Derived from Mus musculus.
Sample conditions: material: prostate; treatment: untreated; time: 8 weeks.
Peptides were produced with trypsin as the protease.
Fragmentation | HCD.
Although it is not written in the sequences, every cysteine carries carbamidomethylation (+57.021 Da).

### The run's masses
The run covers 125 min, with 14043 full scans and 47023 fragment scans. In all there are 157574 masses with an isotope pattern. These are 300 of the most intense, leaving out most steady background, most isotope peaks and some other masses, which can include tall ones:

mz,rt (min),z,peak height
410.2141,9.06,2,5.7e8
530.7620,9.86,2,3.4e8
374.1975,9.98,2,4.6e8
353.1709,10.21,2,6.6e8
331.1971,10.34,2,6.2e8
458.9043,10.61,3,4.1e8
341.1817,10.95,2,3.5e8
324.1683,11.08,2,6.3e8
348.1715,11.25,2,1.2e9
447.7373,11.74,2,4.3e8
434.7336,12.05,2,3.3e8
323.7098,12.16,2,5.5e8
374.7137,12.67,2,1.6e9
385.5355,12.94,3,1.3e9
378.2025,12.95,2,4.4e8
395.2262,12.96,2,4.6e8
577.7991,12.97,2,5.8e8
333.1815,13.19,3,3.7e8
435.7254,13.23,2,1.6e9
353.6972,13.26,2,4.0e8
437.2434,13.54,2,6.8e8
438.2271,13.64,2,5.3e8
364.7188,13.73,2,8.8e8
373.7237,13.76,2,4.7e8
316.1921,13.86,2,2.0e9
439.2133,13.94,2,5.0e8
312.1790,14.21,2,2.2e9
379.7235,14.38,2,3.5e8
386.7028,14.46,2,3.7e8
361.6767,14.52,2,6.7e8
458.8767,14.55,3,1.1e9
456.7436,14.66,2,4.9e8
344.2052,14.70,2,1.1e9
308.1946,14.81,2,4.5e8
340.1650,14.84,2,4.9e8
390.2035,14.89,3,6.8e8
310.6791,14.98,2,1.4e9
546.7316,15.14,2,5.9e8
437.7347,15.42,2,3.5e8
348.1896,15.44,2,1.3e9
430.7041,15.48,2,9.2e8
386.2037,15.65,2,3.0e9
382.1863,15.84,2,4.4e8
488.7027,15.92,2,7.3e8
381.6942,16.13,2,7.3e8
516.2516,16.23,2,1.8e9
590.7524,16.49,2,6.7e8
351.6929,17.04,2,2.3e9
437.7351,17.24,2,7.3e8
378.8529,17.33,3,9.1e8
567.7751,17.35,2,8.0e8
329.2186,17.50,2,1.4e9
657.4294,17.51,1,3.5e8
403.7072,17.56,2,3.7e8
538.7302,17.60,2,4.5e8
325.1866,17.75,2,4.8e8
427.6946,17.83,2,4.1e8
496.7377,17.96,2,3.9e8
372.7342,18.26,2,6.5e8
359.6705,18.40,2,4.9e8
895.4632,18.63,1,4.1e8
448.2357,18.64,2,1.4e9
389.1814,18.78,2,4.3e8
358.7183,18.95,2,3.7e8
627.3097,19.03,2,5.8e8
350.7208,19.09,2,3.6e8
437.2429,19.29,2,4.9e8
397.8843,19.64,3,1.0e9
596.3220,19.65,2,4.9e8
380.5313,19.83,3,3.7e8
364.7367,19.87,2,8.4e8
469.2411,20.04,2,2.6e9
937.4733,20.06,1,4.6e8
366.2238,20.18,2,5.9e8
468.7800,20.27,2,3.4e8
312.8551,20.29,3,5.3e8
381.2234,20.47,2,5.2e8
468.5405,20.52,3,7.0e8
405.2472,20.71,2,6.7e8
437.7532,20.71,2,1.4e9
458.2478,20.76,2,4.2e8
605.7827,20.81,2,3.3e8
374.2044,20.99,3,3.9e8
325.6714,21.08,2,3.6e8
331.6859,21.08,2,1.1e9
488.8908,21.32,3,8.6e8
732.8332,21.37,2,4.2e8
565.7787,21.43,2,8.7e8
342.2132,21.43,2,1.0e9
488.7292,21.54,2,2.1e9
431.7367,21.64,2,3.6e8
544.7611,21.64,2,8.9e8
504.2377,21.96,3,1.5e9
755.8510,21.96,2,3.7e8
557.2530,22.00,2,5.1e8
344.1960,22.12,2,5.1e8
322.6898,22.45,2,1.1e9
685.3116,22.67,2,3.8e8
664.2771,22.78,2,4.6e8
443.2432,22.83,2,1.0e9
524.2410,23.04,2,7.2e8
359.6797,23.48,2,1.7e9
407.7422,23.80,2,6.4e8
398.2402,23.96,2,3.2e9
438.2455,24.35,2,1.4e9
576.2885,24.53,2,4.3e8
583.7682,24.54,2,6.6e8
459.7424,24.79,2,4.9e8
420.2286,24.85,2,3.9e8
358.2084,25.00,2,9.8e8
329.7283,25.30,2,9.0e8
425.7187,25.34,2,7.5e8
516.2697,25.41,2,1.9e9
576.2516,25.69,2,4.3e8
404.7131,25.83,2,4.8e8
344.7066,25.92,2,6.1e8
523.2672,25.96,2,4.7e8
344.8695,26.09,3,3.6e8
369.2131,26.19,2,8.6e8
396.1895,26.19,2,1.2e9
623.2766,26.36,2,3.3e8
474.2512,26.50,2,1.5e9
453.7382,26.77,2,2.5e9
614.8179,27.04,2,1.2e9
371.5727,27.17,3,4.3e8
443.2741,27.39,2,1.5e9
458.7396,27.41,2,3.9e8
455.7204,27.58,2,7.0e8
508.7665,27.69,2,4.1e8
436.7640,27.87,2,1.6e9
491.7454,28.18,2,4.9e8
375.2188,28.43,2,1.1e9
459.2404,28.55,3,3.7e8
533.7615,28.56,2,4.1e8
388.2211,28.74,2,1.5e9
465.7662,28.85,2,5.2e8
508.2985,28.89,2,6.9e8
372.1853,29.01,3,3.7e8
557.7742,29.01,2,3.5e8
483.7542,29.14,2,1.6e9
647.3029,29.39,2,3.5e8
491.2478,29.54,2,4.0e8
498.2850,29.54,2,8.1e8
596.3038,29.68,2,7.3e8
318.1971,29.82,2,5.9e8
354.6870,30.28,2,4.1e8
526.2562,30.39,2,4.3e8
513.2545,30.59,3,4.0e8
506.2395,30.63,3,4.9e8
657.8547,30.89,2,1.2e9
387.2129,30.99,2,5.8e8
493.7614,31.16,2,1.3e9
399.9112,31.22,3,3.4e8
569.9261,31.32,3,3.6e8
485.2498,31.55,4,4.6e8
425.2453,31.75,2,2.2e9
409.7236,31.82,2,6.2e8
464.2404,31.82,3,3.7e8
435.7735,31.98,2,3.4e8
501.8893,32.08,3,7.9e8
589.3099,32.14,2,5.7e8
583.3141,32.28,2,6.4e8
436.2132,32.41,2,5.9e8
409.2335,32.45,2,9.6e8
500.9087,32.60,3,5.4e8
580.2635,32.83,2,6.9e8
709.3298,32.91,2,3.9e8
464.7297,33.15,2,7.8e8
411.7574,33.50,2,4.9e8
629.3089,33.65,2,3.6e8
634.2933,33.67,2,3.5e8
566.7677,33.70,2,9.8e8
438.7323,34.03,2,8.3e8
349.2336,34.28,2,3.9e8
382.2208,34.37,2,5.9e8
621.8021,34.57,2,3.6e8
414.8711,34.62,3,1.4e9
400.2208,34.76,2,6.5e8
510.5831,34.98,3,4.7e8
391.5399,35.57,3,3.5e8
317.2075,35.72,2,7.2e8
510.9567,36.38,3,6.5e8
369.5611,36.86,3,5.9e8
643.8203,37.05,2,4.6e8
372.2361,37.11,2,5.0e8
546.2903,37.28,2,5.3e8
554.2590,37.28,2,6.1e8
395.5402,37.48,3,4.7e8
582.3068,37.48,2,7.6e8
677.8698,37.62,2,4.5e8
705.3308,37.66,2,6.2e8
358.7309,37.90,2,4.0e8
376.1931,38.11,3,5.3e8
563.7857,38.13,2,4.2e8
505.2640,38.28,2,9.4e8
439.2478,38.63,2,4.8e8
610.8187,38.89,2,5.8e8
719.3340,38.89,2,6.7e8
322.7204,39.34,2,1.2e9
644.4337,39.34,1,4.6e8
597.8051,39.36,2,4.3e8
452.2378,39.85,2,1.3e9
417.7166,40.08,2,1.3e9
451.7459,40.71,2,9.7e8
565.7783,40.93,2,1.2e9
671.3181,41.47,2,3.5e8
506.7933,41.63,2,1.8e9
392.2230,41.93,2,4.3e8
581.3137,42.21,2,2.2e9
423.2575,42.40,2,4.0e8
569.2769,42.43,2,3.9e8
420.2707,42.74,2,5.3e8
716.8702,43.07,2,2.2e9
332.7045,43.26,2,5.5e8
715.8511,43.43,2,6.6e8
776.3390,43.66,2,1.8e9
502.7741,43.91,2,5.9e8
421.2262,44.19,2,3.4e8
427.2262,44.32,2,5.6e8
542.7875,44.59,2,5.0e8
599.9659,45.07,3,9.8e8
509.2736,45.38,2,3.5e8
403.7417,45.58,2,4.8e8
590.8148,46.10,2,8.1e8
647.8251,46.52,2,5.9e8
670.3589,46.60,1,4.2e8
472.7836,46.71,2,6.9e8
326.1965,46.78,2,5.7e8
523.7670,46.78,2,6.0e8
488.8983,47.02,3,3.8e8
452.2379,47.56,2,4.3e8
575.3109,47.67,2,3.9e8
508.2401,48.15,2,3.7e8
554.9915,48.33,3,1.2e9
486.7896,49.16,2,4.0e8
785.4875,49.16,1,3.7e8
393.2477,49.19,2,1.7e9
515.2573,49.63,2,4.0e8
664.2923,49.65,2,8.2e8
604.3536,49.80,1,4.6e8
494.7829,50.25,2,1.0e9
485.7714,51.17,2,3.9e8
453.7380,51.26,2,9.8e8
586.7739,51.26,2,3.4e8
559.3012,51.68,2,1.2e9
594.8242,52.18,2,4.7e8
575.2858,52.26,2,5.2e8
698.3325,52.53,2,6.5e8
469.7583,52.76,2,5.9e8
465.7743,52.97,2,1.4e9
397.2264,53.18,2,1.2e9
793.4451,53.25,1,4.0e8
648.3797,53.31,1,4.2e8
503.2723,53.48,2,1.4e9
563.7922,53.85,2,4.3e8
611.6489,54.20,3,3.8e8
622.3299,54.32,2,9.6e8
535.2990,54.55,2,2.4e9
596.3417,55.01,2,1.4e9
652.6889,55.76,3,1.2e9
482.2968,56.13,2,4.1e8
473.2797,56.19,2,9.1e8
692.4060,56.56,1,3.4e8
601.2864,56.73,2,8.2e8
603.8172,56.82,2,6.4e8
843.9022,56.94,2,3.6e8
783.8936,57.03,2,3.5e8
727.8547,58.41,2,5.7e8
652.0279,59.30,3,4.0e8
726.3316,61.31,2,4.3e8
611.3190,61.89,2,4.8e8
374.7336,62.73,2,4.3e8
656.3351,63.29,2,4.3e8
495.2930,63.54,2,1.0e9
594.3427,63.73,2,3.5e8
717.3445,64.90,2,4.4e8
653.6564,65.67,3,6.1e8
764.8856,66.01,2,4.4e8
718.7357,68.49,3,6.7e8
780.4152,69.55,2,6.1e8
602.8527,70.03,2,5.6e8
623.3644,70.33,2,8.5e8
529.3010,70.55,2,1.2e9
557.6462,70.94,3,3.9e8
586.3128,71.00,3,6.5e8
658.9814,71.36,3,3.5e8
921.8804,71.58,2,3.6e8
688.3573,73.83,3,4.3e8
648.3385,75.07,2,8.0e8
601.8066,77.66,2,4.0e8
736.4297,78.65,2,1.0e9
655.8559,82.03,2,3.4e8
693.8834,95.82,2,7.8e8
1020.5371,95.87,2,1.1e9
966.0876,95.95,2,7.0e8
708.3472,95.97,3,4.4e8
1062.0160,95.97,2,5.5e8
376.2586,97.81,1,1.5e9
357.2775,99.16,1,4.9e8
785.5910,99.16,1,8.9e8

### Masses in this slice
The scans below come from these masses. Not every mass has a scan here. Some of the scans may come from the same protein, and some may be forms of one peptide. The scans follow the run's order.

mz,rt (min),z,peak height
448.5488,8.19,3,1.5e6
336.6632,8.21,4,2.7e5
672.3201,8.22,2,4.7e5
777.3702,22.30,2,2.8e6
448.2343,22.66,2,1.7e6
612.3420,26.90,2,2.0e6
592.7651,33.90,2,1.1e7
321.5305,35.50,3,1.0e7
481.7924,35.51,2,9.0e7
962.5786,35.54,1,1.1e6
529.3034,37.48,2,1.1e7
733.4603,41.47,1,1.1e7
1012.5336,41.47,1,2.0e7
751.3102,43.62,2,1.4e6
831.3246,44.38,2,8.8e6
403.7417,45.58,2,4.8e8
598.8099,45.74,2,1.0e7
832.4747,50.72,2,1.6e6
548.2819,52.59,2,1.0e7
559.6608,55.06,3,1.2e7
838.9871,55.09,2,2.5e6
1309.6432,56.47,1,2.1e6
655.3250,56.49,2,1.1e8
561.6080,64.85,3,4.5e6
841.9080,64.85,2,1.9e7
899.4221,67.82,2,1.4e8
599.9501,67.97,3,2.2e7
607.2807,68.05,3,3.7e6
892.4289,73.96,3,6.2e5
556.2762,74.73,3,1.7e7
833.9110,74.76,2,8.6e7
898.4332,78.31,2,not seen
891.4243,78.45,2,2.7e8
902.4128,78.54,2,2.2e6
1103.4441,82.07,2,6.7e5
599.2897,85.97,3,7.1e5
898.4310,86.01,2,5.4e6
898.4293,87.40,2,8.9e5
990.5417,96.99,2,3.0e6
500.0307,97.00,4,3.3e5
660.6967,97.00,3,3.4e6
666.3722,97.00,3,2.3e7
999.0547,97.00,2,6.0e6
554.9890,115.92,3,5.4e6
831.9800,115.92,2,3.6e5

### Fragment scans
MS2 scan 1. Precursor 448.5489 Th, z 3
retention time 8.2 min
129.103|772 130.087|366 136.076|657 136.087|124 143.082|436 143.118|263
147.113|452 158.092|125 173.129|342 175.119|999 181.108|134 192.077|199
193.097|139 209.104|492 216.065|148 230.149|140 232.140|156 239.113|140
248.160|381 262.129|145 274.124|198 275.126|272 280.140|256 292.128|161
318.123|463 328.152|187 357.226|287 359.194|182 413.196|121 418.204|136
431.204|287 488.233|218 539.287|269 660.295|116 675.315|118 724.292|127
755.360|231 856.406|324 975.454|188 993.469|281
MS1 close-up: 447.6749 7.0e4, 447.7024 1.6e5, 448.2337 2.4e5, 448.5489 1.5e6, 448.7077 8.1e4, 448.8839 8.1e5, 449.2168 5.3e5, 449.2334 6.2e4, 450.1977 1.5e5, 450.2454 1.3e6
Suggested sequence: AAAHHTSEYQTK
Confidence in the match: high
Close rivals: n/a
Explained peaks: 129.10: y1-H2O, 136.08: immonium Y, 147.11: y1, 143.08: b2, 248.16: y2, 130.09: y1-NH3, 856.41: y7, 993.47: y8, 539.29: y4, 280.14: int(AAH), 755.36: y6, 488.23: b5, 975.45: y8-H2O, 359.19: y3-NH3, 230.15: y2-H2O

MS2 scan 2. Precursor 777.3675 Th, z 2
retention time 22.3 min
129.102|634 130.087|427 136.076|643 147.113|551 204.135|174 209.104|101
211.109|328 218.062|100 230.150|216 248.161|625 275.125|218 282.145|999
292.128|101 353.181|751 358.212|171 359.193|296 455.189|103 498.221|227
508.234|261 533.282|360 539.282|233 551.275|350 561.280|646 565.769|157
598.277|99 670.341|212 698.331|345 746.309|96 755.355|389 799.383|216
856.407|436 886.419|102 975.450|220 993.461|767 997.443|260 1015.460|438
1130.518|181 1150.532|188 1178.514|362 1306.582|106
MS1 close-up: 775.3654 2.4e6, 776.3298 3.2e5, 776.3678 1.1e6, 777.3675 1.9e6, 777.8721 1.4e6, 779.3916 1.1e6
Against scan 1, the neutral mass is about 210.10 Da heavier. Recurring here: scan 1's y1, y2, y4, y6, y7 and y8. Shifted by that mass: scan 1's b2 to 353.18 (b4 here), b5 to 698.33 (b7 here).
Suggested sequence: LN(-nh3)AAAHHTSEYQTK
Confidence in the match: medium
Close rivals: n/a
Explained peaks: 282.15: b3, 993.46: y8, 353.18: b4, 561.28: b6, 136.08: immonium Y, 129.10: y1-H2O, 248.16: y2, 147.11: y1, 1015.46: b10, 856.41: y7, 130.09: y1-NH3, 755.36: y6, 1178.51: b11, 533.28: a6, 698.33: b7, 211.11: b2, 359.19: y3-NH3, 508.23: b10 2+, 997.44: b10-H2O, 539.28: y4, 975.45: y8-H2O, 275.13: int(HH), 230.15: y2-H2O, 799.38: b8, 670.34: a7, 1150.53: a11, 1130.52: y9, 358.21: y3-H2O, 565.77: y9 2+, 1306.58: b12, 455.19: int(HTSE), 886.42: b9, 209.10: int(AH), 292.13: int(YQ)

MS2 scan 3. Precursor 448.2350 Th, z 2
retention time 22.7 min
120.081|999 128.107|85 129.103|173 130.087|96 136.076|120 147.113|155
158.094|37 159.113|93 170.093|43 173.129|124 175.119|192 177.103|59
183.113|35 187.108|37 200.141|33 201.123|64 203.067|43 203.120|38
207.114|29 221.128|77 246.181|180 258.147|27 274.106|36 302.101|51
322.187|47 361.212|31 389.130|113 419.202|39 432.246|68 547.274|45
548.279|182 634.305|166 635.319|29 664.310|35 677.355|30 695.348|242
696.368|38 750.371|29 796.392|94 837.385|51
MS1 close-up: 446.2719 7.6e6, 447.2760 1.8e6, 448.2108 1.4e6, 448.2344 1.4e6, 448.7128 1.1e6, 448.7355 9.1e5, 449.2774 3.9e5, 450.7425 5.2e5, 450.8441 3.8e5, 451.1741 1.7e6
Suggested sequence: VTFTSGQR
Confidence in the match: high
Close rivals: n/a
Explained peaks: 120.08: immonium F, 695.35: y6, 175.12: y1, 548.28: y5, 173.13: a2, 796.39: y7, 201.12: b2, 158.09: y1-NH3, 183.11: b2-H2O

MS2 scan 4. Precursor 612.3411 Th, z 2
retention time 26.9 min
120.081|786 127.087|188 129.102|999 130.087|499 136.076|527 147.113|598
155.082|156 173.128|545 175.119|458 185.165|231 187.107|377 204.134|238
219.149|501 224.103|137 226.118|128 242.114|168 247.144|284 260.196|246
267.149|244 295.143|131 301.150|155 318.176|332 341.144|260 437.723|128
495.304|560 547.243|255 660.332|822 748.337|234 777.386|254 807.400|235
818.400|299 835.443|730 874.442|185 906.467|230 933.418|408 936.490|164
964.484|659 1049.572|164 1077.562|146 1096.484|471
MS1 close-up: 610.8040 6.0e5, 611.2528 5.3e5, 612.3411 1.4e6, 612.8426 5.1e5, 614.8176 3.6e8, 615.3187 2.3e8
Suggested sequence: RPLQPQDELK
Confidence in the match: medium
Close rivals: n/a
Explained peaks: 129.10: y1-H2O, 835.44: b7, 964.48: b8, 147.11: y1, 495.30: b4, 130.09: y1-NH3, 341.14: int(PQD), 260.20: y2, 936.49: a8, 1049.57: a9, 1077.56: b9

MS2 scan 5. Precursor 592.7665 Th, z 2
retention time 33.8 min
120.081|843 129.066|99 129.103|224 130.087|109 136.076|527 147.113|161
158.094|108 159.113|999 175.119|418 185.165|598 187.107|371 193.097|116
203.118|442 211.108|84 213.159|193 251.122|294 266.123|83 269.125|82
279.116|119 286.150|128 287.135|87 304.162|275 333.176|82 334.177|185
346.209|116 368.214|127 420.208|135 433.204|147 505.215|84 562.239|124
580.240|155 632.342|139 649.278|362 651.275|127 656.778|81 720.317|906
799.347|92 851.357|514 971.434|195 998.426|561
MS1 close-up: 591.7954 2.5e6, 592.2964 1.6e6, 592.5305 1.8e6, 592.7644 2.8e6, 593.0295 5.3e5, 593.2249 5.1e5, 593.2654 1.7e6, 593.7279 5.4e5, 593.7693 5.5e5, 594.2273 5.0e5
Suggested sequence: SVFMASEEER
Confidence in the match: high
Close rivals: n/a
Explained peaks: 159.11: a2, 720.32: y6, 120.08: immonium F, 998.43: y8, 851.36: y7, 175.12: y1, 187.11: b2, 649.28: y5, 251.12: int(FM-CO), 304.16: y2, 334.18: b3, 433.20: y3, 286.15: y2-H2O, 279.12: int(FM), 158.09: y1-NH3, 287.14: y2-NH3

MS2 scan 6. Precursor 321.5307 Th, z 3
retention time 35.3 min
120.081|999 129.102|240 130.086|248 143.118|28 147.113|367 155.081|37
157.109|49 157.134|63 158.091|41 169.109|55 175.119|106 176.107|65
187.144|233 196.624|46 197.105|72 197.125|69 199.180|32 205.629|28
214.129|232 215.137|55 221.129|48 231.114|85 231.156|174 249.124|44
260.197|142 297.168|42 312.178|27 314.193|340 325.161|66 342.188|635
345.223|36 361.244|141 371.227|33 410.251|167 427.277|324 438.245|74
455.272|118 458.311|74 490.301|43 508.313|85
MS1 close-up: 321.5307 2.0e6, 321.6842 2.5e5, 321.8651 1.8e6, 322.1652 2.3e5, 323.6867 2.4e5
Suggested sequence: RGQIFTLK
Confidence in the match: high
Close rivals: n/a
Explained peaks: 120.08: immonium F, 342.19: b3, 147.11: y1, 314.19: a3, 427.28: a4, 130.09: y1-NH3, 129.10: y1-H2O, 187.14: int(TL-CO), 214.13: b2, 260.20: y2, 361.24: y3, 455.27: b4, 508.31: y4, 231.11: int(FT-H2O), 438.25: b4-NH3, 197.11: b2-NH3, 325.16: b3-NH3, 215.14: int(TL), 221.13: int(FT-CO), 249.12: int(FT), 490.30: y4-H2O

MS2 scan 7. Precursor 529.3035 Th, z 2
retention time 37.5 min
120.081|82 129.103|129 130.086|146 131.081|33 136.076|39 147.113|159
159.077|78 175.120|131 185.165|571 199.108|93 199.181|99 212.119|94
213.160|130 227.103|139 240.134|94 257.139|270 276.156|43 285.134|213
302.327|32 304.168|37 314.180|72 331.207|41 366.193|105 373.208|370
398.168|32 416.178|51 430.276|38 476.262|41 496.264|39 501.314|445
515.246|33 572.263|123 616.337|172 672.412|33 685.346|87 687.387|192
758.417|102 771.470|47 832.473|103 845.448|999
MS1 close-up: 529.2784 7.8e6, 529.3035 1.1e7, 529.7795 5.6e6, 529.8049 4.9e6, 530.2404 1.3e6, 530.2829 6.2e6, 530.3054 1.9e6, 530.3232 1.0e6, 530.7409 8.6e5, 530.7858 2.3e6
Suggested sequence: VISAADAVVGR
Confidence in the match: high
Close rivals: n/a
Explained peaks: 845.45: y9, 185.17: a2, 501.31: y5, 687.39: y7, 616.34: y6, 175.12: y1, 213.16: b2, 758.42: y8, 159.08: int(SA), 314.18: y3-NH3, 331.21: y3, 430.28: y4, 131.08: int(SA-CO)

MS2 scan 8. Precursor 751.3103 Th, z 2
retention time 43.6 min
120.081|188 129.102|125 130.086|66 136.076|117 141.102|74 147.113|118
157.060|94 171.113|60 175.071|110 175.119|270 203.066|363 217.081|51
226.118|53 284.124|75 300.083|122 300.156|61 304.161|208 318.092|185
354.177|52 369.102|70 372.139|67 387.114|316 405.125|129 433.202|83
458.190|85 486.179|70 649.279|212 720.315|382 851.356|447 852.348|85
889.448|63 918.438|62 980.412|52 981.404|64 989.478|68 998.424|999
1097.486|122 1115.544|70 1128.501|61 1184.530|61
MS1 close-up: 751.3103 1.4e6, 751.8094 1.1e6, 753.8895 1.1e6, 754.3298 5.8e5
Relative to scan 5, the neutral mass is about 317.09 Da heavier. Shared peaks include scan 5's y1, y2, y3, y5, y6, y7 and y8.
Suggested sequence: SDDSVFMASEEER
Confidence in the match: high
Close rivals: n/a
Explained peaks: 998.42: y8, 851.36: y7, 720.32: y6, 203.07: b2, 387.11: b4-H2O, 175.12: y1, 649.28: y5, 304.16: y2, 120.08: immonium F, 318.09: b3, 405.13: b4, 300.08: b3-H2O, 1097.49: y9, 175.07: a2, 433.20: y3, 486.18: b5-H2O, 981.40: y8-NH3, 1184.53: y10, 980.41: y8-H2O, 217.08: int(SE)

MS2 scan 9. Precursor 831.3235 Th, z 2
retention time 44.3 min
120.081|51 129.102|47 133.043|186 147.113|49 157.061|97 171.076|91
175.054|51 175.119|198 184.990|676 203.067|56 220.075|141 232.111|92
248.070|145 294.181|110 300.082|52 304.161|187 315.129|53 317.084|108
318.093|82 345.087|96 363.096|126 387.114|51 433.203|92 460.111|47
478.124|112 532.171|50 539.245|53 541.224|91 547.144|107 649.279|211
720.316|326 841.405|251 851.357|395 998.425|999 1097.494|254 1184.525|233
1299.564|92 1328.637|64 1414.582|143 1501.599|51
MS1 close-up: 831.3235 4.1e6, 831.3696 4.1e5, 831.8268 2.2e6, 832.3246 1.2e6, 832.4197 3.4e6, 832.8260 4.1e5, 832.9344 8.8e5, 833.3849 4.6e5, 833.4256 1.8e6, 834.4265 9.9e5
Relative to scan 8, the neutral mass is about 160.03 Da heavier. Shared peaks include scan 8's y2, y3, y5, y6, y7, y8, y9 and y10. Shifted by that mass: that scan's b2 to 363.10 (b3 here), b3 to 478.12 (b4 here).
Suggested sequence: CSDDSVFMASEEER
Confidence in the match: high
Close rivals: n/a
Explained peaks: 998.43: y8, 851.36: y7, 720.32: y6, 1097.49: y9, 1184.53: y10, 649.28: y5, 175.12: y1, 304.16: y2, 133.04: a1, 248.07: b2, 1414.58: y12, 220.08: a2, 363.10: b3, 478.12: b4, 547.14: b5-H2O, 345.09: b3-H2O, 1299.56: y11, 433.20: y3, 318.09: int(SDD), 203.07: int(SD), 300.08: int(SDD-H2O), 120.08: immonium F, 1501.60: y13, 460.11: b4-H2O

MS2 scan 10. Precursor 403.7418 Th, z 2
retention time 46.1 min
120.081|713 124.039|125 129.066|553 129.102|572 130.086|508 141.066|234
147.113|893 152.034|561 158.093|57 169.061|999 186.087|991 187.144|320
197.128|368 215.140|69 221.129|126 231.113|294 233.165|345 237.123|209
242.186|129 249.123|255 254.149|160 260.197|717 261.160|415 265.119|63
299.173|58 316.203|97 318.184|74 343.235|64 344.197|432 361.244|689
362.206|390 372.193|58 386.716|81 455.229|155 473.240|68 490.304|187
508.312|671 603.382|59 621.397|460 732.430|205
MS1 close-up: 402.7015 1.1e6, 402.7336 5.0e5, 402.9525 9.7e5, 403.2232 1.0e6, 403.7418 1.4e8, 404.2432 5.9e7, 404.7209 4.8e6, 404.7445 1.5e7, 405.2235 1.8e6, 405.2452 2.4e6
Relative to scan 6, this peptide measures about 156.10 Da lighter. Recurring here: scan 6's y1, y2, y3 and y4. Moved by the same mass: that scan's b3 to 186.09 (b2 here), b4 to 299.17 (b3 here).
Suggested sequence: GQIFTLK
Confidence in the match: high
Close rivals: n/a
Explained peaks: 169.06: b2-NH3, 186.09: b2, 147.11: y1, 260.20: y2, 120.08: immonium F, 361.24: y3, 508.31: y4, 129.10: y1-H2O, 130.09: y1-NH3, 621.40: y5, 344.20: int(IFT-H2O), 261.16: int(IF), 362.21: int(IFT), 197.13: int(TL-H2O), 233.17: int(IF-CO), 187.14: int(TL-CO), 231.11: int(FT-H2O), 249.12: int(FT), 732.43: y6-NH3, 490.30: y4-H2O, 242.19: y2-H2O, 221.13: int(FT-CO), 215.14: int(TL), 343.24: y3-H2O, 603.38: y5-H2O, 299.17: b3, 158.09: a2

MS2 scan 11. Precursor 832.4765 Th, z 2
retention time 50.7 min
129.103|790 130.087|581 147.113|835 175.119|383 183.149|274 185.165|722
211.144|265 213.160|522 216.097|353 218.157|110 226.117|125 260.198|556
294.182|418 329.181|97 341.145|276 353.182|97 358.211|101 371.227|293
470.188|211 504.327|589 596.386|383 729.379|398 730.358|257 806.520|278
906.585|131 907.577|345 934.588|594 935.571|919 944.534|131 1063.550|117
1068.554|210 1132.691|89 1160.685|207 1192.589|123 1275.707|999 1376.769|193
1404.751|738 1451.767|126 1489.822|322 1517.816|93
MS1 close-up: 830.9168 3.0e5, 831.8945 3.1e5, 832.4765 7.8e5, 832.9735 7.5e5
Suggested sequence: VILNRPLQ(deam)PQDELK
Confidence in the match: medium
Close rivals: VILNRPLQPQ(deam)DELK (very low)
The peaks do not settle the modification site.
Explained peaks (first sequence): 1275.71: b11, 935.57: b8, 147.11: y1, 129.10: y1-H2O, 1404.75: b12, 185.17: a2, 130.09: y1-NH3, 260.20: y2, 213.16: b2, 729.38: y6, 596.39: b5, 907.58: a8, 371.23: y3-H2O, 806.52: b7, 341.15: int(PQD), 183.15: int(PL-CO), 211.14: int(PL), 470.19: int(Q(deam)PQD), 1068.55: y9, 1160.69: b10, 1451.77: y12, 226.12: int(PQ), 1517.82: b13, 1132.69: a10

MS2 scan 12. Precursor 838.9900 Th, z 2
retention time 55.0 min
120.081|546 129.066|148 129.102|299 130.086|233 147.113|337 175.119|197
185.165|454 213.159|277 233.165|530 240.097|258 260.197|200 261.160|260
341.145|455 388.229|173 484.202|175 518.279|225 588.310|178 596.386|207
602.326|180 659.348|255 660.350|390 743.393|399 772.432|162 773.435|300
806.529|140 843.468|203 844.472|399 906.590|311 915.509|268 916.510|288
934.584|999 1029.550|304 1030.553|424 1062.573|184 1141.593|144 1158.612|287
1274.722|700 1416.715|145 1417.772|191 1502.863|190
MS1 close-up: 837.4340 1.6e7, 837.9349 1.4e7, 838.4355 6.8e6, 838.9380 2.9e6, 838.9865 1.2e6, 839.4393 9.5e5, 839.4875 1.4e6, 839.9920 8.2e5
Suggested sequence: VILNRPLQPQDE(me)LK
Confidence in the match: fairly high
Close rivals: n/a
Explained peaks: 934.58: b8, 1274.72: b11, 341.15: int(PQD), 185.17: a2, 743.39: y6, 147.11: y1, 906.59: a8, 129.10: y1-H2O, 213.16: b2, 130.09: y1-NH3, 518.28: y4, 596.39: b5, 260.20: y2, 1417.77: b12, 484.20: int(PQDE(me)), 806.53: b7

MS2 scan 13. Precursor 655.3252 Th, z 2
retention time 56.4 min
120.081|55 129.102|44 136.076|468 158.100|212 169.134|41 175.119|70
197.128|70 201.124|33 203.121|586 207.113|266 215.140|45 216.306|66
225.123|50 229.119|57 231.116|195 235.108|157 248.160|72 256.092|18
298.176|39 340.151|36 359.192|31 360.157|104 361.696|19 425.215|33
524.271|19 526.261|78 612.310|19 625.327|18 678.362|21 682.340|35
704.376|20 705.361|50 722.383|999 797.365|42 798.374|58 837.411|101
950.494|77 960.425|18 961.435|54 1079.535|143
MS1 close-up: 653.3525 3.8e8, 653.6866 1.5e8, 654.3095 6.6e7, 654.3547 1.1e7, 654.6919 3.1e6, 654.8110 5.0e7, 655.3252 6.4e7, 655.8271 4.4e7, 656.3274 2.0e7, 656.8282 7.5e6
Suggested sequence: MVELDPVTSYR
Confidence in the match: high
Close rivals: n/a
Explained peaks: 722.38: y6, 203.12: a2, 136.08: immonium Y, 231.12: b2, 1079.54: y9, 360.16: b3, 837.41: y7, 526.26: y4, 950.49: y8, 197.13: int(PV), 175.12: y1, 229.12: int(VE), 705.36: y6-NH3, 169.13: int(PV-CO), 298.18: int(PVT), 425.22: y3, 201.12: int(VT), 704.38: y6-H2O, 361.70: y6 2+, 625.33: y5

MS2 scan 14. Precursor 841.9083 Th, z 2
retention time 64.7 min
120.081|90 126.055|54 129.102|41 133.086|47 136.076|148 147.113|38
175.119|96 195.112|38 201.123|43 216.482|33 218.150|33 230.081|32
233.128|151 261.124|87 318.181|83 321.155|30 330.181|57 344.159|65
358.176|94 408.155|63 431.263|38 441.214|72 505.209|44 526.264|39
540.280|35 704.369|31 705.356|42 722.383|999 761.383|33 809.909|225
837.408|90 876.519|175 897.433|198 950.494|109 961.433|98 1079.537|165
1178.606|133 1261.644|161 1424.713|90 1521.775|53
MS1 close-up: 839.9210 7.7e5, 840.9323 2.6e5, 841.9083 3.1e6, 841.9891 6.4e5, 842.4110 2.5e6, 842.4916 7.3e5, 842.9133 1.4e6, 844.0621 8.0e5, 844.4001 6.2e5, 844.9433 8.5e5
Against scan 13, this peptide measures about 373.17 Da heavier. Shared peaks include scan 13's y1, y4, y6, y7, y8 and y9.
Suggested sequence: PPYM(ox)VELDPVTSYR
Confidence in the match: high
Close rivals: n/a
Explained peaks: 722.38: y6, 809.91: prec-CH4SO 2+, 897.43: b8-CH4SO, 1079.54: y9, 1261.64: y11-CH4SO, 233.13: int(PY-CO), 136.08: immonium Y, 1178.61: y10, 950.49: y8, 961.43: b8, 175.12: y1, 358.18: b3, 1424.71: y12-CH4SO, 837.41: y7, 261.12: int(PY), 441.21: b4-CH4SO, 330.18: a3, 505.21: b4, 201.12: int(VT), 705.36: y6-NH3, 526.26: y4, 195.11: b2, 540.28: b5-CH4SO, 704.37: y6-H2O, 321.16: y2-NH3

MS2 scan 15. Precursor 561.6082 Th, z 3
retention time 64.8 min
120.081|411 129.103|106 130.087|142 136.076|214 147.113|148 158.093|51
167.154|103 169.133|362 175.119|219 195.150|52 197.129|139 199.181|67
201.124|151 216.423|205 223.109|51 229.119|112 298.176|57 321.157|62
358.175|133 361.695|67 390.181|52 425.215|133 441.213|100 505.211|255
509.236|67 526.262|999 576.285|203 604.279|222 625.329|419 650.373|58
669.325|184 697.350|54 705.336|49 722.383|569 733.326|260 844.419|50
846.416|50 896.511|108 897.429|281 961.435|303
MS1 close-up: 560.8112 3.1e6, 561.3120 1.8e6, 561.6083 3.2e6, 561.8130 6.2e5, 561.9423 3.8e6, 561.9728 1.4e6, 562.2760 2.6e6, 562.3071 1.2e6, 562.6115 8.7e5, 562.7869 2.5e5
The same neutral mass as scan 14, at another charge and at about the same time. Recurring here: that scan's b3, b4, b8, y1, y4 and y6.
Suggested sequence: PPYM(ox)VELDPVTSYR
Confidence in the match: fairly high
Close rivals: n/a
Explained peaks: 526.26: y4, 722.38: y6, 625.33: y5, 169.13: int(PV-CO), 961.44: b8, 733.33: b6, 505.21: b4, 604.28: b5, 175.12: y1, 136.08: immonium Y, 576.29: a5, 669.33: b6-CH4SO, 201.12: int(VT), 197.13: int(PV), 425.22: y3, 358.18: b3, 229.12: int(VE), 441.21: b4-CH4SO, 361.70: y6 2+, 509.24: y4-NH3, 321.16: y2-NH3, 298.18: int(PVT), 158.09: y1-NH3, 846.42: b7

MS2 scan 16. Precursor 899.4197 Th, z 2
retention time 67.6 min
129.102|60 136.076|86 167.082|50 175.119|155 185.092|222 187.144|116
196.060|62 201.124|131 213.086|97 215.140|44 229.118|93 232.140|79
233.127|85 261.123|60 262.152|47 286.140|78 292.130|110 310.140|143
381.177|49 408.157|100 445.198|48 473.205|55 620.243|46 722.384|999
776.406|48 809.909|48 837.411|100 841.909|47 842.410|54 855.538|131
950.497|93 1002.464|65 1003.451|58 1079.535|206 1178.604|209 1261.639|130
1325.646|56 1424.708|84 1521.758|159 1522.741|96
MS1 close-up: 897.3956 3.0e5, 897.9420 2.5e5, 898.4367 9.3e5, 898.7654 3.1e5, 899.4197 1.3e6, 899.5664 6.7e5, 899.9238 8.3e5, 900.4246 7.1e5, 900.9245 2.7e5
Against scan 15, the neutral mass is about 115.02 Da heavier. Recurring here: that scan's y1 and y6. Shifted by that mass: scan 15's b3 to 473.21 (b4 here), b4 to 620.24 (b5 here).
Suggested sequence: DPPYM(ox)VELDPVTSYR
Confidence in the match: high
Close rivals: n/a
Explained peaks: 722.38: y6, 185.09: a2, 1178.60: y10, 1079.54: y9, 1521.76: y13-CH4SO, 175.12: y1, 310.14: b3, 201.12: int(VT), 1261.64: y11-CH4SO, 292.13: b3-H2O, 408.16: int(PYM(ox)), 837.41: y7, 213.09: b2, 229.12: int(VE), 950.50: y8, 136.08: immonium Y, 233.13: int(PY-CO), 1424.71: y12-CH4SO, 261.12: int(PY), 1325.65: y11, 473.21: b4, 842.41: y14 2+ 13C, 809.91: y14-CH4SO 2+, 841.91: y14 2+, 620.24: b5

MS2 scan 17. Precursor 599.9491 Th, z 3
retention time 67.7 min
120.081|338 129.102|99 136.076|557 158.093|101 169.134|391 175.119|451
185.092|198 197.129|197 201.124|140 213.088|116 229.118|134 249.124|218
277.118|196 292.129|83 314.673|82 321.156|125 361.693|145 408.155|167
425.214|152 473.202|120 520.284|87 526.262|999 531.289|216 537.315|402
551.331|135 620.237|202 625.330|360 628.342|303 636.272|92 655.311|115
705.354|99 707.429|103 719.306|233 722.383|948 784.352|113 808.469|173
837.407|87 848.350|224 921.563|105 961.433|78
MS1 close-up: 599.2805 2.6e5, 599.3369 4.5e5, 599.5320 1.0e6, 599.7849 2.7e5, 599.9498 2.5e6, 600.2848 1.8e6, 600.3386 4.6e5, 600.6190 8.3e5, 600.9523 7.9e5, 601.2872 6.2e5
The same neutral mass as scan 16, in a different charge state and at about the same time. The peaks in common include that scan's b2, b4, b5, y1, y6 and y7.
Suggested sequence: DPPYM(ox)VELDPVTSYR
Confidence in the match: high
Close rivals: n/a
Explained peaks: 526.26: y4, 722.38: y6, 136.08: immonium Y, 175.12: y1, 169.13: int(PV-CO), 625.33: y5, 719.31: b6, 848.35: b7, 620.24: b5, 185.09: a2, 197.13: int(PV), 425.21: y3, 361.69: y6 2+, 201.12: int(VT), 229.12: int(VE), 321.16: y2-NH3, 473.20: b4, 213.09: b2, 655.31: b6-CH4SO, 784.35: b7-CH4SO, 158.09: y1-NH3, 705.35: y6-NH3, 636.27: int(PYM(ox)VE), 837.41: y7, 292.13: b3-H2O, 961.43: b8

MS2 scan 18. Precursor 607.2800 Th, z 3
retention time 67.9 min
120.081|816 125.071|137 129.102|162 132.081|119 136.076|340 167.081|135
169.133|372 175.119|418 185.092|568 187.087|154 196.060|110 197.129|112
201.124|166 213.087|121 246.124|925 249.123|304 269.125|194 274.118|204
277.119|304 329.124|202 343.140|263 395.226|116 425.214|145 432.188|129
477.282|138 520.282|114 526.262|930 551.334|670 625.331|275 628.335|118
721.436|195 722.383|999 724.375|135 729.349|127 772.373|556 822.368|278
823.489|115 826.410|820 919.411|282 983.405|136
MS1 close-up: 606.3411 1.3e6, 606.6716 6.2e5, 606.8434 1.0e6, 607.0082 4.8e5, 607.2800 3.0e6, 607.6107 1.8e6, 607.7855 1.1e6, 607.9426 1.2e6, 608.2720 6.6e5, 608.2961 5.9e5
Against scan 17, this peptide measures about 21.99 Da heavier. The peaks in common include scan 17's b2, y1, y3, y4, y5 and y6.
Suggested sequence: DPPYM(ox)VELDPVTSYR plus a sodium ion in place of a proton (+21.982 Da), site not determined
Confidence in the match: medium
Close rivals: DPP(ox)YMVELDPVTSYR with a sodium ion in place of a proton (+21.982 Da) (unlocalised) (very low)
The peaks do not settle the modification site.
Explained peaks (first sequence): 722.38: y6, 526.26: y4, 185.09: a2, 175.12: y1, 136.08: immonium Y, 919.41: b8-CH4SO, 625.33: y5, 425.21: y3, 213.09: b2

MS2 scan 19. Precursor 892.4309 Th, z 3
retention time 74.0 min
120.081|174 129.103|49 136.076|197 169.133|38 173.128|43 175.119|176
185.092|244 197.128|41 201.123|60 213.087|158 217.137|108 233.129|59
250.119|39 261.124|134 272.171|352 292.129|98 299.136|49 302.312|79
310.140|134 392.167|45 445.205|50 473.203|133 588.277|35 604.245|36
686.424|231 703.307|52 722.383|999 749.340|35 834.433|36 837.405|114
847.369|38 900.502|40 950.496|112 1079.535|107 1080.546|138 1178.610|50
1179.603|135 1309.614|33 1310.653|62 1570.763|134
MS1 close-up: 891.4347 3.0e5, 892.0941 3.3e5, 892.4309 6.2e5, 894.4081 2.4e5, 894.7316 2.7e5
Suggested sequence: VTFTSGQRDPPYM(ox)VELDPVTSYR isolated at M+1
Confidence in the match: low
Close rivals: VTFTSGQRDP(ox)PYMVELDPVTSYR isolated at M+1 (very low); VTFTSGQRDPP(ox)YMVELDPVTSYR isolated at M+1 (very low); VTFTSGQ(deam)RDPPYM(ox)VELDPVTSYR (very low)
Explained peaks (first sequence): 722.38: y6, 185.09: int(DP-CO), 136.08: immonium Y, 175.12: y1, 120.08: immonium F, 213.09: int(DP), 1080.55: y9 13C, 261.12: int(PY), 310.14: int(DPP), 473.20: int(DPPY), 837.41: y7, 950.50: y8, 1079.54: y9, 201.12: b2, 233.13: int(PY-CO), 1178.61: y10, 173.13: a2, 197.13: int(PV), 169.13: int(PV-CO)

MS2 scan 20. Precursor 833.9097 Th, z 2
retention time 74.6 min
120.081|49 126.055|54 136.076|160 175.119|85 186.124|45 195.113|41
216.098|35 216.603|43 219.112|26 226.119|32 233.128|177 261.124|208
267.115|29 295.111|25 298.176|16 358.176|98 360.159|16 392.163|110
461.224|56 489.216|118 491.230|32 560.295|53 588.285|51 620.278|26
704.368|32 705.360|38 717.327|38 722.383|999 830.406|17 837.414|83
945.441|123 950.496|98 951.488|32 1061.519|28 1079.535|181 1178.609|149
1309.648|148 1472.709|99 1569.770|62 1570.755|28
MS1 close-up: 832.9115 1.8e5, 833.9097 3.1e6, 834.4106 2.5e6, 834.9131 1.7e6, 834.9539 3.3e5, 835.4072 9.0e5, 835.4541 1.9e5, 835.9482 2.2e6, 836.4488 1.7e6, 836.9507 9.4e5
Against scan 14, this peptide measures about 16.00 Da lighter. Recurring here: that scan's b2, b3, y1, y6, y7, y8, y9 and y10. Shifted by that mass: scan 14's b4 to 489.22, b8 to 945.44.
Suggested sequence: PPYMVELDPVTSYR
Confidence in the match: high
Close rivals: n/a
Explained peaks: 722.38: y6, 261.12: int(PY), 1079.54: y9, 233.13: int(PY-CO), 136.08: immonium Y, 1178.61: y10, 1309.65: y11, 945.44: b8, 489.22: b4, 392.16: int(PYM), 1472.71: y12, 358.18: b3, 950.50: y8, 175.12: y1, 837.41: y7, 1569.77: y13, 461.22: a4, 588.29: b5, 195.11: b2, 717.33: b6, 705.36: y6-NH3, 491.23: int(PYMV), 704.37: y6-H2O, 267.12: int(YM-CO), 1061.52: y9-H2O, 620.28: int(PYMVE), 295.11: int(YM), 830.41: b7, 298.18: int(PVT), 360.16: int(MVE)

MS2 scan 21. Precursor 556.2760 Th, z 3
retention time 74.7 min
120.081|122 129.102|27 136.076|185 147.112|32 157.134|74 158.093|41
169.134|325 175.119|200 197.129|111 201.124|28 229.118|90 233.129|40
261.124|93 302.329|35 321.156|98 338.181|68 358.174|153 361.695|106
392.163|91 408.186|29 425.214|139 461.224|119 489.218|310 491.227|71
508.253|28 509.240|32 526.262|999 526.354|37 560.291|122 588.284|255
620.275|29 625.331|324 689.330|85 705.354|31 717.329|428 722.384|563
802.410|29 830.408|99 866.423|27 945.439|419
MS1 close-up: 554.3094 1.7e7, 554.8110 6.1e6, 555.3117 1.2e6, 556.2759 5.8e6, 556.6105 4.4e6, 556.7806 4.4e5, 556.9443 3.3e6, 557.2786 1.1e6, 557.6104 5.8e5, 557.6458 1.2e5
Same neutral mass as scan 20, at another charge and at about the same time. Shared peaks include scan 20's b3, b4, b5, b6, b7, b8, y1 and y6.
Suggested sequence: PPYMVELDPVTSYR
Confidence in the match: high
Close rivals: n/a
Explained peaks: 526.26: y4, 722.38: y6, 717.33: b6, 945.44: b8, 169.13: int(PV-CO), 625.33: y5, 489.22: b4, 588.28: b5, 175.12: y1, 136.08: immonium Y, 358.17: b3, 425.21: y3, 560.29: a5, 461.22: a4, 197.13: int(PV), 361.70: y6 2+, 830.41: b7, 321.16: y2-NH3, 261.12: int(PY), 392.16: int(PYM), 229.12: int(VE), 689.33: a6, 338.18: y2, 158.09: y1-NH3, 233.13: int(PY-CO), 509.24: y4-NH3, 705.35: y6-NH3, 408.19: y3-NH3, 620.28: int(PYMVE), 201.12: int(VT), 508.25: y4-H2O

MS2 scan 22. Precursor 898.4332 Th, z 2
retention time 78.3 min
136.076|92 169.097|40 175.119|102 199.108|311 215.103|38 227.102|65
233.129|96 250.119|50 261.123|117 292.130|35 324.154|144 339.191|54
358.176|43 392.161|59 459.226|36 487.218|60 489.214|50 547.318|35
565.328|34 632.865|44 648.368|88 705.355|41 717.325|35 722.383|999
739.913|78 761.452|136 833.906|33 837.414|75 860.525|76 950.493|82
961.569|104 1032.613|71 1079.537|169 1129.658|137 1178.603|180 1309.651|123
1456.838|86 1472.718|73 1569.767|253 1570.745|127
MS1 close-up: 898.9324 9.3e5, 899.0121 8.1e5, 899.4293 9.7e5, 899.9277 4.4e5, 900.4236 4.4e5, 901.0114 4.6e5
Suggested sequence: unidentified

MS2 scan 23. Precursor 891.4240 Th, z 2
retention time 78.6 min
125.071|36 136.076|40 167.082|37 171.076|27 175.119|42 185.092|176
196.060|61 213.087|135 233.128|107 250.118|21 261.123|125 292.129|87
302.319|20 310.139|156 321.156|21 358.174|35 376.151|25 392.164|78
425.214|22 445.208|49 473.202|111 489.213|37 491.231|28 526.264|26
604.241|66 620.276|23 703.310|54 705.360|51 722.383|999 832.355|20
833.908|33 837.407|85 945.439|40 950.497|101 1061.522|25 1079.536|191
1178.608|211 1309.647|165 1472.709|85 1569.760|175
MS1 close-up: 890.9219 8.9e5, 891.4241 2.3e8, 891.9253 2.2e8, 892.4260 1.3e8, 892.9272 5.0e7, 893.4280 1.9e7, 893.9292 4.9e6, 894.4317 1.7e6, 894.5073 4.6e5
Relative to scan 16, the neutral mass is about 15.99 Da lighter. Recurring here: that scan's b3, b4, y1, y6, y7, y8, y9 and y10. Shifted by that mass, divided by the ion's charge: scan 16's b5 to 604.24, y11 to 1309.65, y14 2+ to 833.91.
Suggested sequence: DPPYMVELDPVTSYR
Confidence in the match: high
Close rivals: n/a
Explained peaks: 722.38: y6, 1178.61: y10, 1079.54: y9, 185.09: a2, 1569.76: y13, 1309.65: y11, 310.14: b3, 213.09: b2, 261.12: int(PY), 473.20: b4, 233.13: int(PY-CO), 950.50: y8, 292.13: b3-H2O, 1472.71: y12, 837.41: y7, 392.16: int(PYM), 604.24: b5, 703.31: b6, 705.36: y6-NH3, 445.21: a4, 175.12: y1, 136.08: immonium Y, 945.44: b8, 489.21: int(PPYM), 358.17: int(PPY), 833.91: y14 2+, 491.23: int(PYMV), 526.26: y4, 1061.52: y9-H2O, 620.28: int(PYMVE), 425.21: y3, 321.16: y2-NH3, 832.36: b7

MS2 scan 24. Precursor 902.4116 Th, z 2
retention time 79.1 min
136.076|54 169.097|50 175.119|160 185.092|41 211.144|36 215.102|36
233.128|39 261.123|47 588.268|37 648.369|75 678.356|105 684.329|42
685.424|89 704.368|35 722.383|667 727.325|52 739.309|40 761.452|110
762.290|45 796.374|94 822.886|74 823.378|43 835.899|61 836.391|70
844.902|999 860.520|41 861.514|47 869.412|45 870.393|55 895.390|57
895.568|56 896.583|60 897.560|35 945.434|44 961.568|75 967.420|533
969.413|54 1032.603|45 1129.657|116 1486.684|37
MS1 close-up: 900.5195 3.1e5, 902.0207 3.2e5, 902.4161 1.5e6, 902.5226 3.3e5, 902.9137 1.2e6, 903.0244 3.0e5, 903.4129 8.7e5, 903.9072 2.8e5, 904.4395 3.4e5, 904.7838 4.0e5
Suggested sequence: unknown

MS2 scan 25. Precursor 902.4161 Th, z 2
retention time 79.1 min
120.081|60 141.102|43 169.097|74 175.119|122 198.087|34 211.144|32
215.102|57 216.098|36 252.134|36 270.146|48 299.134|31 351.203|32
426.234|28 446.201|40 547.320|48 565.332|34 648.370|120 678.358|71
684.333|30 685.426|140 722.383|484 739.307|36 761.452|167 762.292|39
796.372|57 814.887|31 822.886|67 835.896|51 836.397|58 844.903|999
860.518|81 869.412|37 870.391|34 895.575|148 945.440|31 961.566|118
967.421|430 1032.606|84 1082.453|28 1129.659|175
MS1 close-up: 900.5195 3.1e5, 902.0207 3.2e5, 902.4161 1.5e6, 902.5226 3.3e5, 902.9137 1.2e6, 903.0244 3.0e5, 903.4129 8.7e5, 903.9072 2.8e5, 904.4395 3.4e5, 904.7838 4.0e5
Suggested sequence: no reliable match

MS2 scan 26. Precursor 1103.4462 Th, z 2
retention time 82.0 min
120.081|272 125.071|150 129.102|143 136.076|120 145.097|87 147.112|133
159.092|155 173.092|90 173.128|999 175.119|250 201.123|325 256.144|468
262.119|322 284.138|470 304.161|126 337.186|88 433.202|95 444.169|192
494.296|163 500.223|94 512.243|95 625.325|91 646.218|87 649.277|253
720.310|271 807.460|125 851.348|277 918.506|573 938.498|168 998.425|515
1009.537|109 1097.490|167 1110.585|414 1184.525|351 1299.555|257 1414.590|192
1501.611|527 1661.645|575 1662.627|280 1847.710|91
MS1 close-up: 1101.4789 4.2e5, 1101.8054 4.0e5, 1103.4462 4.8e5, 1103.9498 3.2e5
Against scan 9, this peptide measures about 544.25 Da heavier. The peaks in common include that scan's y6, y7, y8, y9, y10, y11, y12 and y13.
Suggested sequence: FNPWCSDDSVFMASEEER
Confidence in the match: high
Close rivals: n/a
Explained peaks: 1661.65: y14, 1501.61: y13, 998.43: y8, 284.14: int(PW), 256.14: int(PW-CO), 1184.53: y10, 262.12: b2, 851.35: y7, 120.08: immonium F, 720.31: y6, 1299.56: y11, 649.28: y5, 175.12: y1, 444.17: int(PWC), 1414.59: y12, 1097.49: y9, 159.09: immonium W, 304.16: y2, 433.20: y3, 1847.71: y15

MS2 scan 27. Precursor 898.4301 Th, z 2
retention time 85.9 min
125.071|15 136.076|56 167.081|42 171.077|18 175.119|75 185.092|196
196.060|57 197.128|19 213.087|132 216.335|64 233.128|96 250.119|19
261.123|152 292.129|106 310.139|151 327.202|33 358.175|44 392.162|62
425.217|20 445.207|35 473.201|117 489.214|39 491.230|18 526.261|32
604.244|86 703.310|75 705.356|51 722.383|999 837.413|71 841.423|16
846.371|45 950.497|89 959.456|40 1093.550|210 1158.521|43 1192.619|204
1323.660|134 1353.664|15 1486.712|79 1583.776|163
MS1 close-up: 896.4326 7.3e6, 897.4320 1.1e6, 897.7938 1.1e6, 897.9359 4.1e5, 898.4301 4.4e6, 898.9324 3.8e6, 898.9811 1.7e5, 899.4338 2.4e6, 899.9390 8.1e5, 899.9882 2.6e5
Against scan 23, the neutral mass is about 14.01 Da heavier. Recurring here: that scan's b5, b6, y1, y3, y4, y6, y7 and y8. Shifted by that mass: scan 23's b7 to 846.37, b8 to 959.46, y9 to 1093.55, y10 to 1192.62, y11 to 1323.66.
Suggested sequence: DPPYMVE(me)LDPVTSYR
Confidence in the match: fairly high
Close rivals: n/a
Explained peaks: 722.38: y6, 1093.55: y9, 1192.62: y10, 185.09: a2, 1583.78: y13, 261.12: int(PY), 310.14: b3, 1323.66: y11, 213.09: b2, 473.20: b4, 292.13: b3-H2O, 233.13: int(PY-CO), 950.50: y8, 604.24: b5, 1486.71: y12, 703.31: b6, 175.12: y1, 837.41: y7, 392.16: int(PYM), 136.08: immonium Y, 705.36: y6-NH3, 846.37: b7, 358.18: int(PPY), 959.46: b8, 489.21: int(PPYM), 445.21: a4, 526.26: y4, 425.22: y3, 197.13: int(PV), 491.23: int(PYMV)

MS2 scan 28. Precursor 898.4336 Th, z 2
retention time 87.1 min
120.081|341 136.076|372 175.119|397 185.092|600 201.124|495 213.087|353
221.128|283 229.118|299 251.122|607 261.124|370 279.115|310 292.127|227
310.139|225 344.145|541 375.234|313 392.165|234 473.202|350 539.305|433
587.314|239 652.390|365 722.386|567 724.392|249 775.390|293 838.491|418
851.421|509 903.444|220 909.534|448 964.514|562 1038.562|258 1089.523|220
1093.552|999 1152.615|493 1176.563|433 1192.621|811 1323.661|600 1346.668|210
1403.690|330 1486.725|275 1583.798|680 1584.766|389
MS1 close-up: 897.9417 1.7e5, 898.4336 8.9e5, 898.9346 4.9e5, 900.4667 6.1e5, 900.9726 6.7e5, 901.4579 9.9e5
Suggested sequence: unknown

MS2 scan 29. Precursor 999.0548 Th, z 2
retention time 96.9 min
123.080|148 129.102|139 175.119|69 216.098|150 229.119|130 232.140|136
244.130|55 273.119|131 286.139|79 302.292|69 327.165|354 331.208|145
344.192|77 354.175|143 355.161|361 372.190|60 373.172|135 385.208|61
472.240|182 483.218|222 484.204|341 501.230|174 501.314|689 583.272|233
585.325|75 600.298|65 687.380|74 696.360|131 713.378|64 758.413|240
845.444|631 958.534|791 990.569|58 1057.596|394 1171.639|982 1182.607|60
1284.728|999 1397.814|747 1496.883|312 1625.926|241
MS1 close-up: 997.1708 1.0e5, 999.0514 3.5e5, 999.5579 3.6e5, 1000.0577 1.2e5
Relative to scan 7, the neutral mass is about 939.50 Da heavier. The peaks in common include scan 7's y1, y3, y5, y7, y8 and y9.
Suggested sequence: QSGVEVILNVISAADAVVGR
Confidence in the match: high
Close rivals: n/a
Explained peaks: 1284.73: y13, 1171.64: y12, 958.53: y10, 1397.81: y14, 501.31: y5, 845.44: y9, 1057.60: y11, 355.16: b4-NH3, 484.20: b5-NH3, 1496.88: y15, 1625.93: y16, 758.41: y8, 583.27: b6-NH3, 483.22: b5-H2O, 501.23: b5, 216.10: b2, 331.21: y3, 354.18: b4-H2O, 232.14: y2, 373.17: int(SGVE), 696.36: b7-NH3, 273.12: b3, 229.12: int(VE), 286.14: int(GVE), 344.19: a4, 687.38: y7, 175.12: y1, 600.30: b6, 713.38: b7, 385.21: int(GVEV), 372.19: b4, 244.13: int(SGV)

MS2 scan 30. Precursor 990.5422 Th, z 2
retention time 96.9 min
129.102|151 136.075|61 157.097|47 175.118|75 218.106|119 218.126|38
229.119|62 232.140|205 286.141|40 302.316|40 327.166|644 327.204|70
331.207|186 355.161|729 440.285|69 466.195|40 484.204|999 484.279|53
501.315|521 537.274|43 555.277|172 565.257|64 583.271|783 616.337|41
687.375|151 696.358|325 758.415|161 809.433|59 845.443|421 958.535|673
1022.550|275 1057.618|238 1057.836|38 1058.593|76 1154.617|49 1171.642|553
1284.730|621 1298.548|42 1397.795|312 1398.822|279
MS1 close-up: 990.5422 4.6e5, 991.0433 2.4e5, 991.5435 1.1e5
Against scan 29, this peptide measures about 17.03 Da lighter. Shared peaks include scan 29's y7, y8, y9, y10, y11, y12, y13 and y14. Shifted by that mass: scan 29's b4 to 355.16, b5 to 484.20, b6 to 583.27, b7 to 696.36.
Suggested sequence: (pyro)-QSGVEVILNVISAADAVVGR
Confidence in the match: high
Close rivals: n/a
Explained peaks: 484.20: b5, 583.27: b6, 355.16: b4, 958.54: y10, 327.17: a4, 1284.73: y13, 1171.64: y12, 501.32: y5, 845.44: y9, 696.36: b7, 1397.80: y14, 1022.55: b10, 1057.62: y11, 232.14: y2, 331.21: y3, 555.28: a6, 758.42: y8, 687.38: y7, 129.10: int(GV-CO), 175.12: y1, 327.20: int(LNV), 440.29: int(VILN), 565.26: b6-H2O, 229.12: int(VE), 809.43: b8, 484.28: y5-NH3, 1154.62: y12-NH3, 157.10: int(GV), 616.34: y6, 286.14: int(GVE), 466.20: b5-H2O

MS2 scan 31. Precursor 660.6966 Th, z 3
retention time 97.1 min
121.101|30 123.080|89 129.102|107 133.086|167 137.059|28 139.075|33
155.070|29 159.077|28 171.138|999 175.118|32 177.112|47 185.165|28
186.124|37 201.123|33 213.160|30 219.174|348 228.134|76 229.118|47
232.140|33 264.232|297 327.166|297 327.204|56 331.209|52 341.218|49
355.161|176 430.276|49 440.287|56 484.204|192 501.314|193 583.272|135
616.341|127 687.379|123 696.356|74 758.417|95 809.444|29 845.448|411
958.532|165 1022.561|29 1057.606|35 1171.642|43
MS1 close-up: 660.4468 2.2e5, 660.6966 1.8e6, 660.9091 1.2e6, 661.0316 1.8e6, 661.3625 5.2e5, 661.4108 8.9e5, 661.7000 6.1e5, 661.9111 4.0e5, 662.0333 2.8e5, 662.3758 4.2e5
The same neutral mass as scan 30, in a different charge state and at about the same time. The peaks in common include scan 30's y5, y6, y7, y8, y9, y10, y11 and y12.
Suggested sequence: (pyro)-QSGVEVILNVISAADAVVGR
Confidence in the match: high
Close rivals: n/a
Explained peaks: 845.45: y9, 327.17: a4, 501.31: y5, 484.20: b5, 355.16: b4, 958.53: y10, 583.27: b6, 616.34: y6, 687.38: y7, 758.42: y8, 228.13: int(LN), 696.36: b7, 327.20: int(LNV), 440.29: int(VILN), 331.21: y3, 341.22: int(ILN), 430.28: y4, 229.12: int(VE), 1171.64: y12, 1057.61: y11, 232.14: y2, 201.12: int(IS), 175.12: y1, 213.16: int(VI), 809.44: b8, 159.08: int(SA), 185.17: int(VI-CO)

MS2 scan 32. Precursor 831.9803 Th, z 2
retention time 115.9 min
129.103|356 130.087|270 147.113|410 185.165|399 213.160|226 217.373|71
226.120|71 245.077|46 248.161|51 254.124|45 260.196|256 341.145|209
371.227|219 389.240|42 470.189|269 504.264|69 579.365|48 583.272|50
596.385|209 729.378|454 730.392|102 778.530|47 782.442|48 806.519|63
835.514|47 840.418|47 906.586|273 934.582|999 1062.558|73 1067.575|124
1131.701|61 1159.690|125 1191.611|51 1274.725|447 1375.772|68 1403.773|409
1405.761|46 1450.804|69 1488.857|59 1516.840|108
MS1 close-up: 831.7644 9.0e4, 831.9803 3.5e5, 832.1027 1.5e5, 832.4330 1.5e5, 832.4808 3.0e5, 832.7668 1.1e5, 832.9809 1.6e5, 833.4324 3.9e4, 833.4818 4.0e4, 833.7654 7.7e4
Compared with scan 12, this peptide measures about 14.02 Da lighter. The peaks in common include scan 12's b2, b5, b7, b8, b11, y1 and y2. Moved by the same mass: scan 12's b12 to 1403.77, y4 to 504.26, y6 to 729.38.
Suggested sequence: VILNRPLQPQDELK
Confidence in the match: high
Close rivals: n/a
Explained peaks: 934.58: b8, 729.38: y6, 1274.73: b11, 147.11: y1, 1403.77: b12, 185.17: a2, 129.10: y1-H2O, 906.59: a8, 130.09: y1-NH3, 470.19: int(PQDE), 260.20: y2, 213.16: b2, 371.23: y3-H2O, 341.15: int(PQD), 596.39: b5, 1159.69: b10, 1067.58: y9, 1516.84: b13, 226.12: int(QP), 1450.80: y12, 504.26: y4, 1375.77: a12, 806.52: b7, 1131.70: a10, 1488.86: a13, 583.27: int(PQDEL), 782.44: y13 2+, 579.37: b5-NH3, 778.53: a7, 840.42: y7-NH3, 245.08: int(DE), 389.24: y3

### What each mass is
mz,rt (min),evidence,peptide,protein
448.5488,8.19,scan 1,AAAHHTSEYQTK,Tgm4
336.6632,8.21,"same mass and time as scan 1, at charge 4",AAAHHTSEYQTK,Tgm4
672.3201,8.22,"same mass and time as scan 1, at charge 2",AAAHHTSEYQTK,Tgm4
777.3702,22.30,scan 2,LN(-nh3)AAAHHTSEYQTK (uncertain),"Tgm4, if the peptide is right"
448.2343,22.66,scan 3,VTFTSGQR,Tgm4
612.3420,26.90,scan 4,RPLQPQDELK (uncertain),"Tgm4, if the peptide is right"
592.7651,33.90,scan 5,SVFMASEEER,Tgm4
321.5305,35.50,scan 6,RGQIFTLK,Tgm4
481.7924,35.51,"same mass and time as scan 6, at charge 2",RGQIFTLK,Tgm4
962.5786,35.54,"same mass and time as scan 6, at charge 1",RGQIFTLK,Tgm4
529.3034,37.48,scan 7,VISAADAVVGR,Tgm4
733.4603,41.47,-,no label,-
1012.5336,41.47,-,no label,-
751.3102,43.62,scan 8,SDDSVFMASEEER,Tgm4
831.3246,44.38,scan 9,CSDDSVFMASEEER,Tgm4
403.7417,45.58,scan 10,GQIFTLK,Tgm4
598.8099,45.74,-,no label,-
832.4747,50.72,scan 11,VILNRPLQ(deam)PQDELK (site uncertain),Tgm4
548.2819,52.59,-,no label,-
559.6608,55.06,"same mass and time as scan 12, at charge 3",VILNRPLQPQDE(me)LK,Tgm4
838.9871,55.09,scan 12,VILNRPLQPQDE(me)LK,Tgm4
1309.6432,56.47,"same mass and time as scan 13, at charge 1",MVELDPVTSYR,Tgm4
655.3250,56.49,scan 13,MVELDPVTSYR,Tgm4
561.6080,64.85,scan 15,PPYM(ox)VELDPVTSYR,Tgm4
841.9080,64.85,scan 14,PPYM(ox)VELDPVTSYR,Tgm4
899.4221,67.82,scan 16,DPPYM(ox)VELDPVTSYR,Tgm4
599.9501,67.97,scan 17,DPPYM(ox)VELDPVTSYR,Tgm4
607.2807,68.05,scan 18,"DPPYM(ox)VELDPVTSYR plus a sodium ion in place of a proton (+21.982 Da), site not determined (site uncertain)",Tgm4
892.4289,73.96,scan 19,VTFTSGQRDPPYM(ox)VELDPVTSYR isolated at M+1 (modification uncertain),Tgm4
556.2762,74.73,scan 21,PPYMVELDPVTSYR,Tgm4
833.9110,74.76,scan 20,PPYMVELDPVTSYR,Tgm4
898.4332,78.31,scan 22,no label,-
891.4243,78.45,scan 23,DPPYMVELDPVTSYR,Tgm4
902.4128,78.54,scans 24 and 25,no label,-
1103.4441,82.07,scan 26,FNPWCSDDSVFMASEEER,Tgm4
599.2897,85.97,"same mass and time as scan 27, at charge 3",DPPYMVE(me)LDPVTSYR,Tgm4
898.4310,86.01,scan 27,DPPYMVE(me)LDPVTSYR,Tgm4
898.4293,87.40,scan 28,no label,-
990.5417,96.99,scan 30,(pyro)-QSGVEVILNVISAADAVVGR,Tgm4
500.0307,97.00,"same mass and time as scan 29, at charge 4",QSGVEVILNVISAADAVVGR,Tgm4
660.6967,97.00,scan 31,(pyro)-QSGVEVILNVISAADAVVGR,Tgm4
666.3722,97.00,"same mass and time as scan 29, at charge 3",QSGVEVILNVISAADAVVGR,Tgm4
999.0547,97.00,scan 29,QSGVEVILNVISAADAVVGR,Tgm4
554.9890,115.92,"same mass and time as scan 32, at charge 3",VILNRPLQPQDELK,Tgm4
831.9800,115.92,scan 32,VILNRPLQPQDELK,Tgm4

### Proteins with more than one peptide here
- Scans 1, 3, 5, 6, 7, 8, 9, 10, 11, 12, 13, 14, 15, 16, 17, 18, 19, 20, 21, 23, 26, 27, 29, 30, 31 and 32: 15 peptides of Protein-glutamine gamma-glutamyltransferase 4 (Tgm4, Q8BZH1). These scans cover residues 20-31, 37-81, 92-111 and 128-145 of its 670 residues. Scans 2 and 4 may belong here too.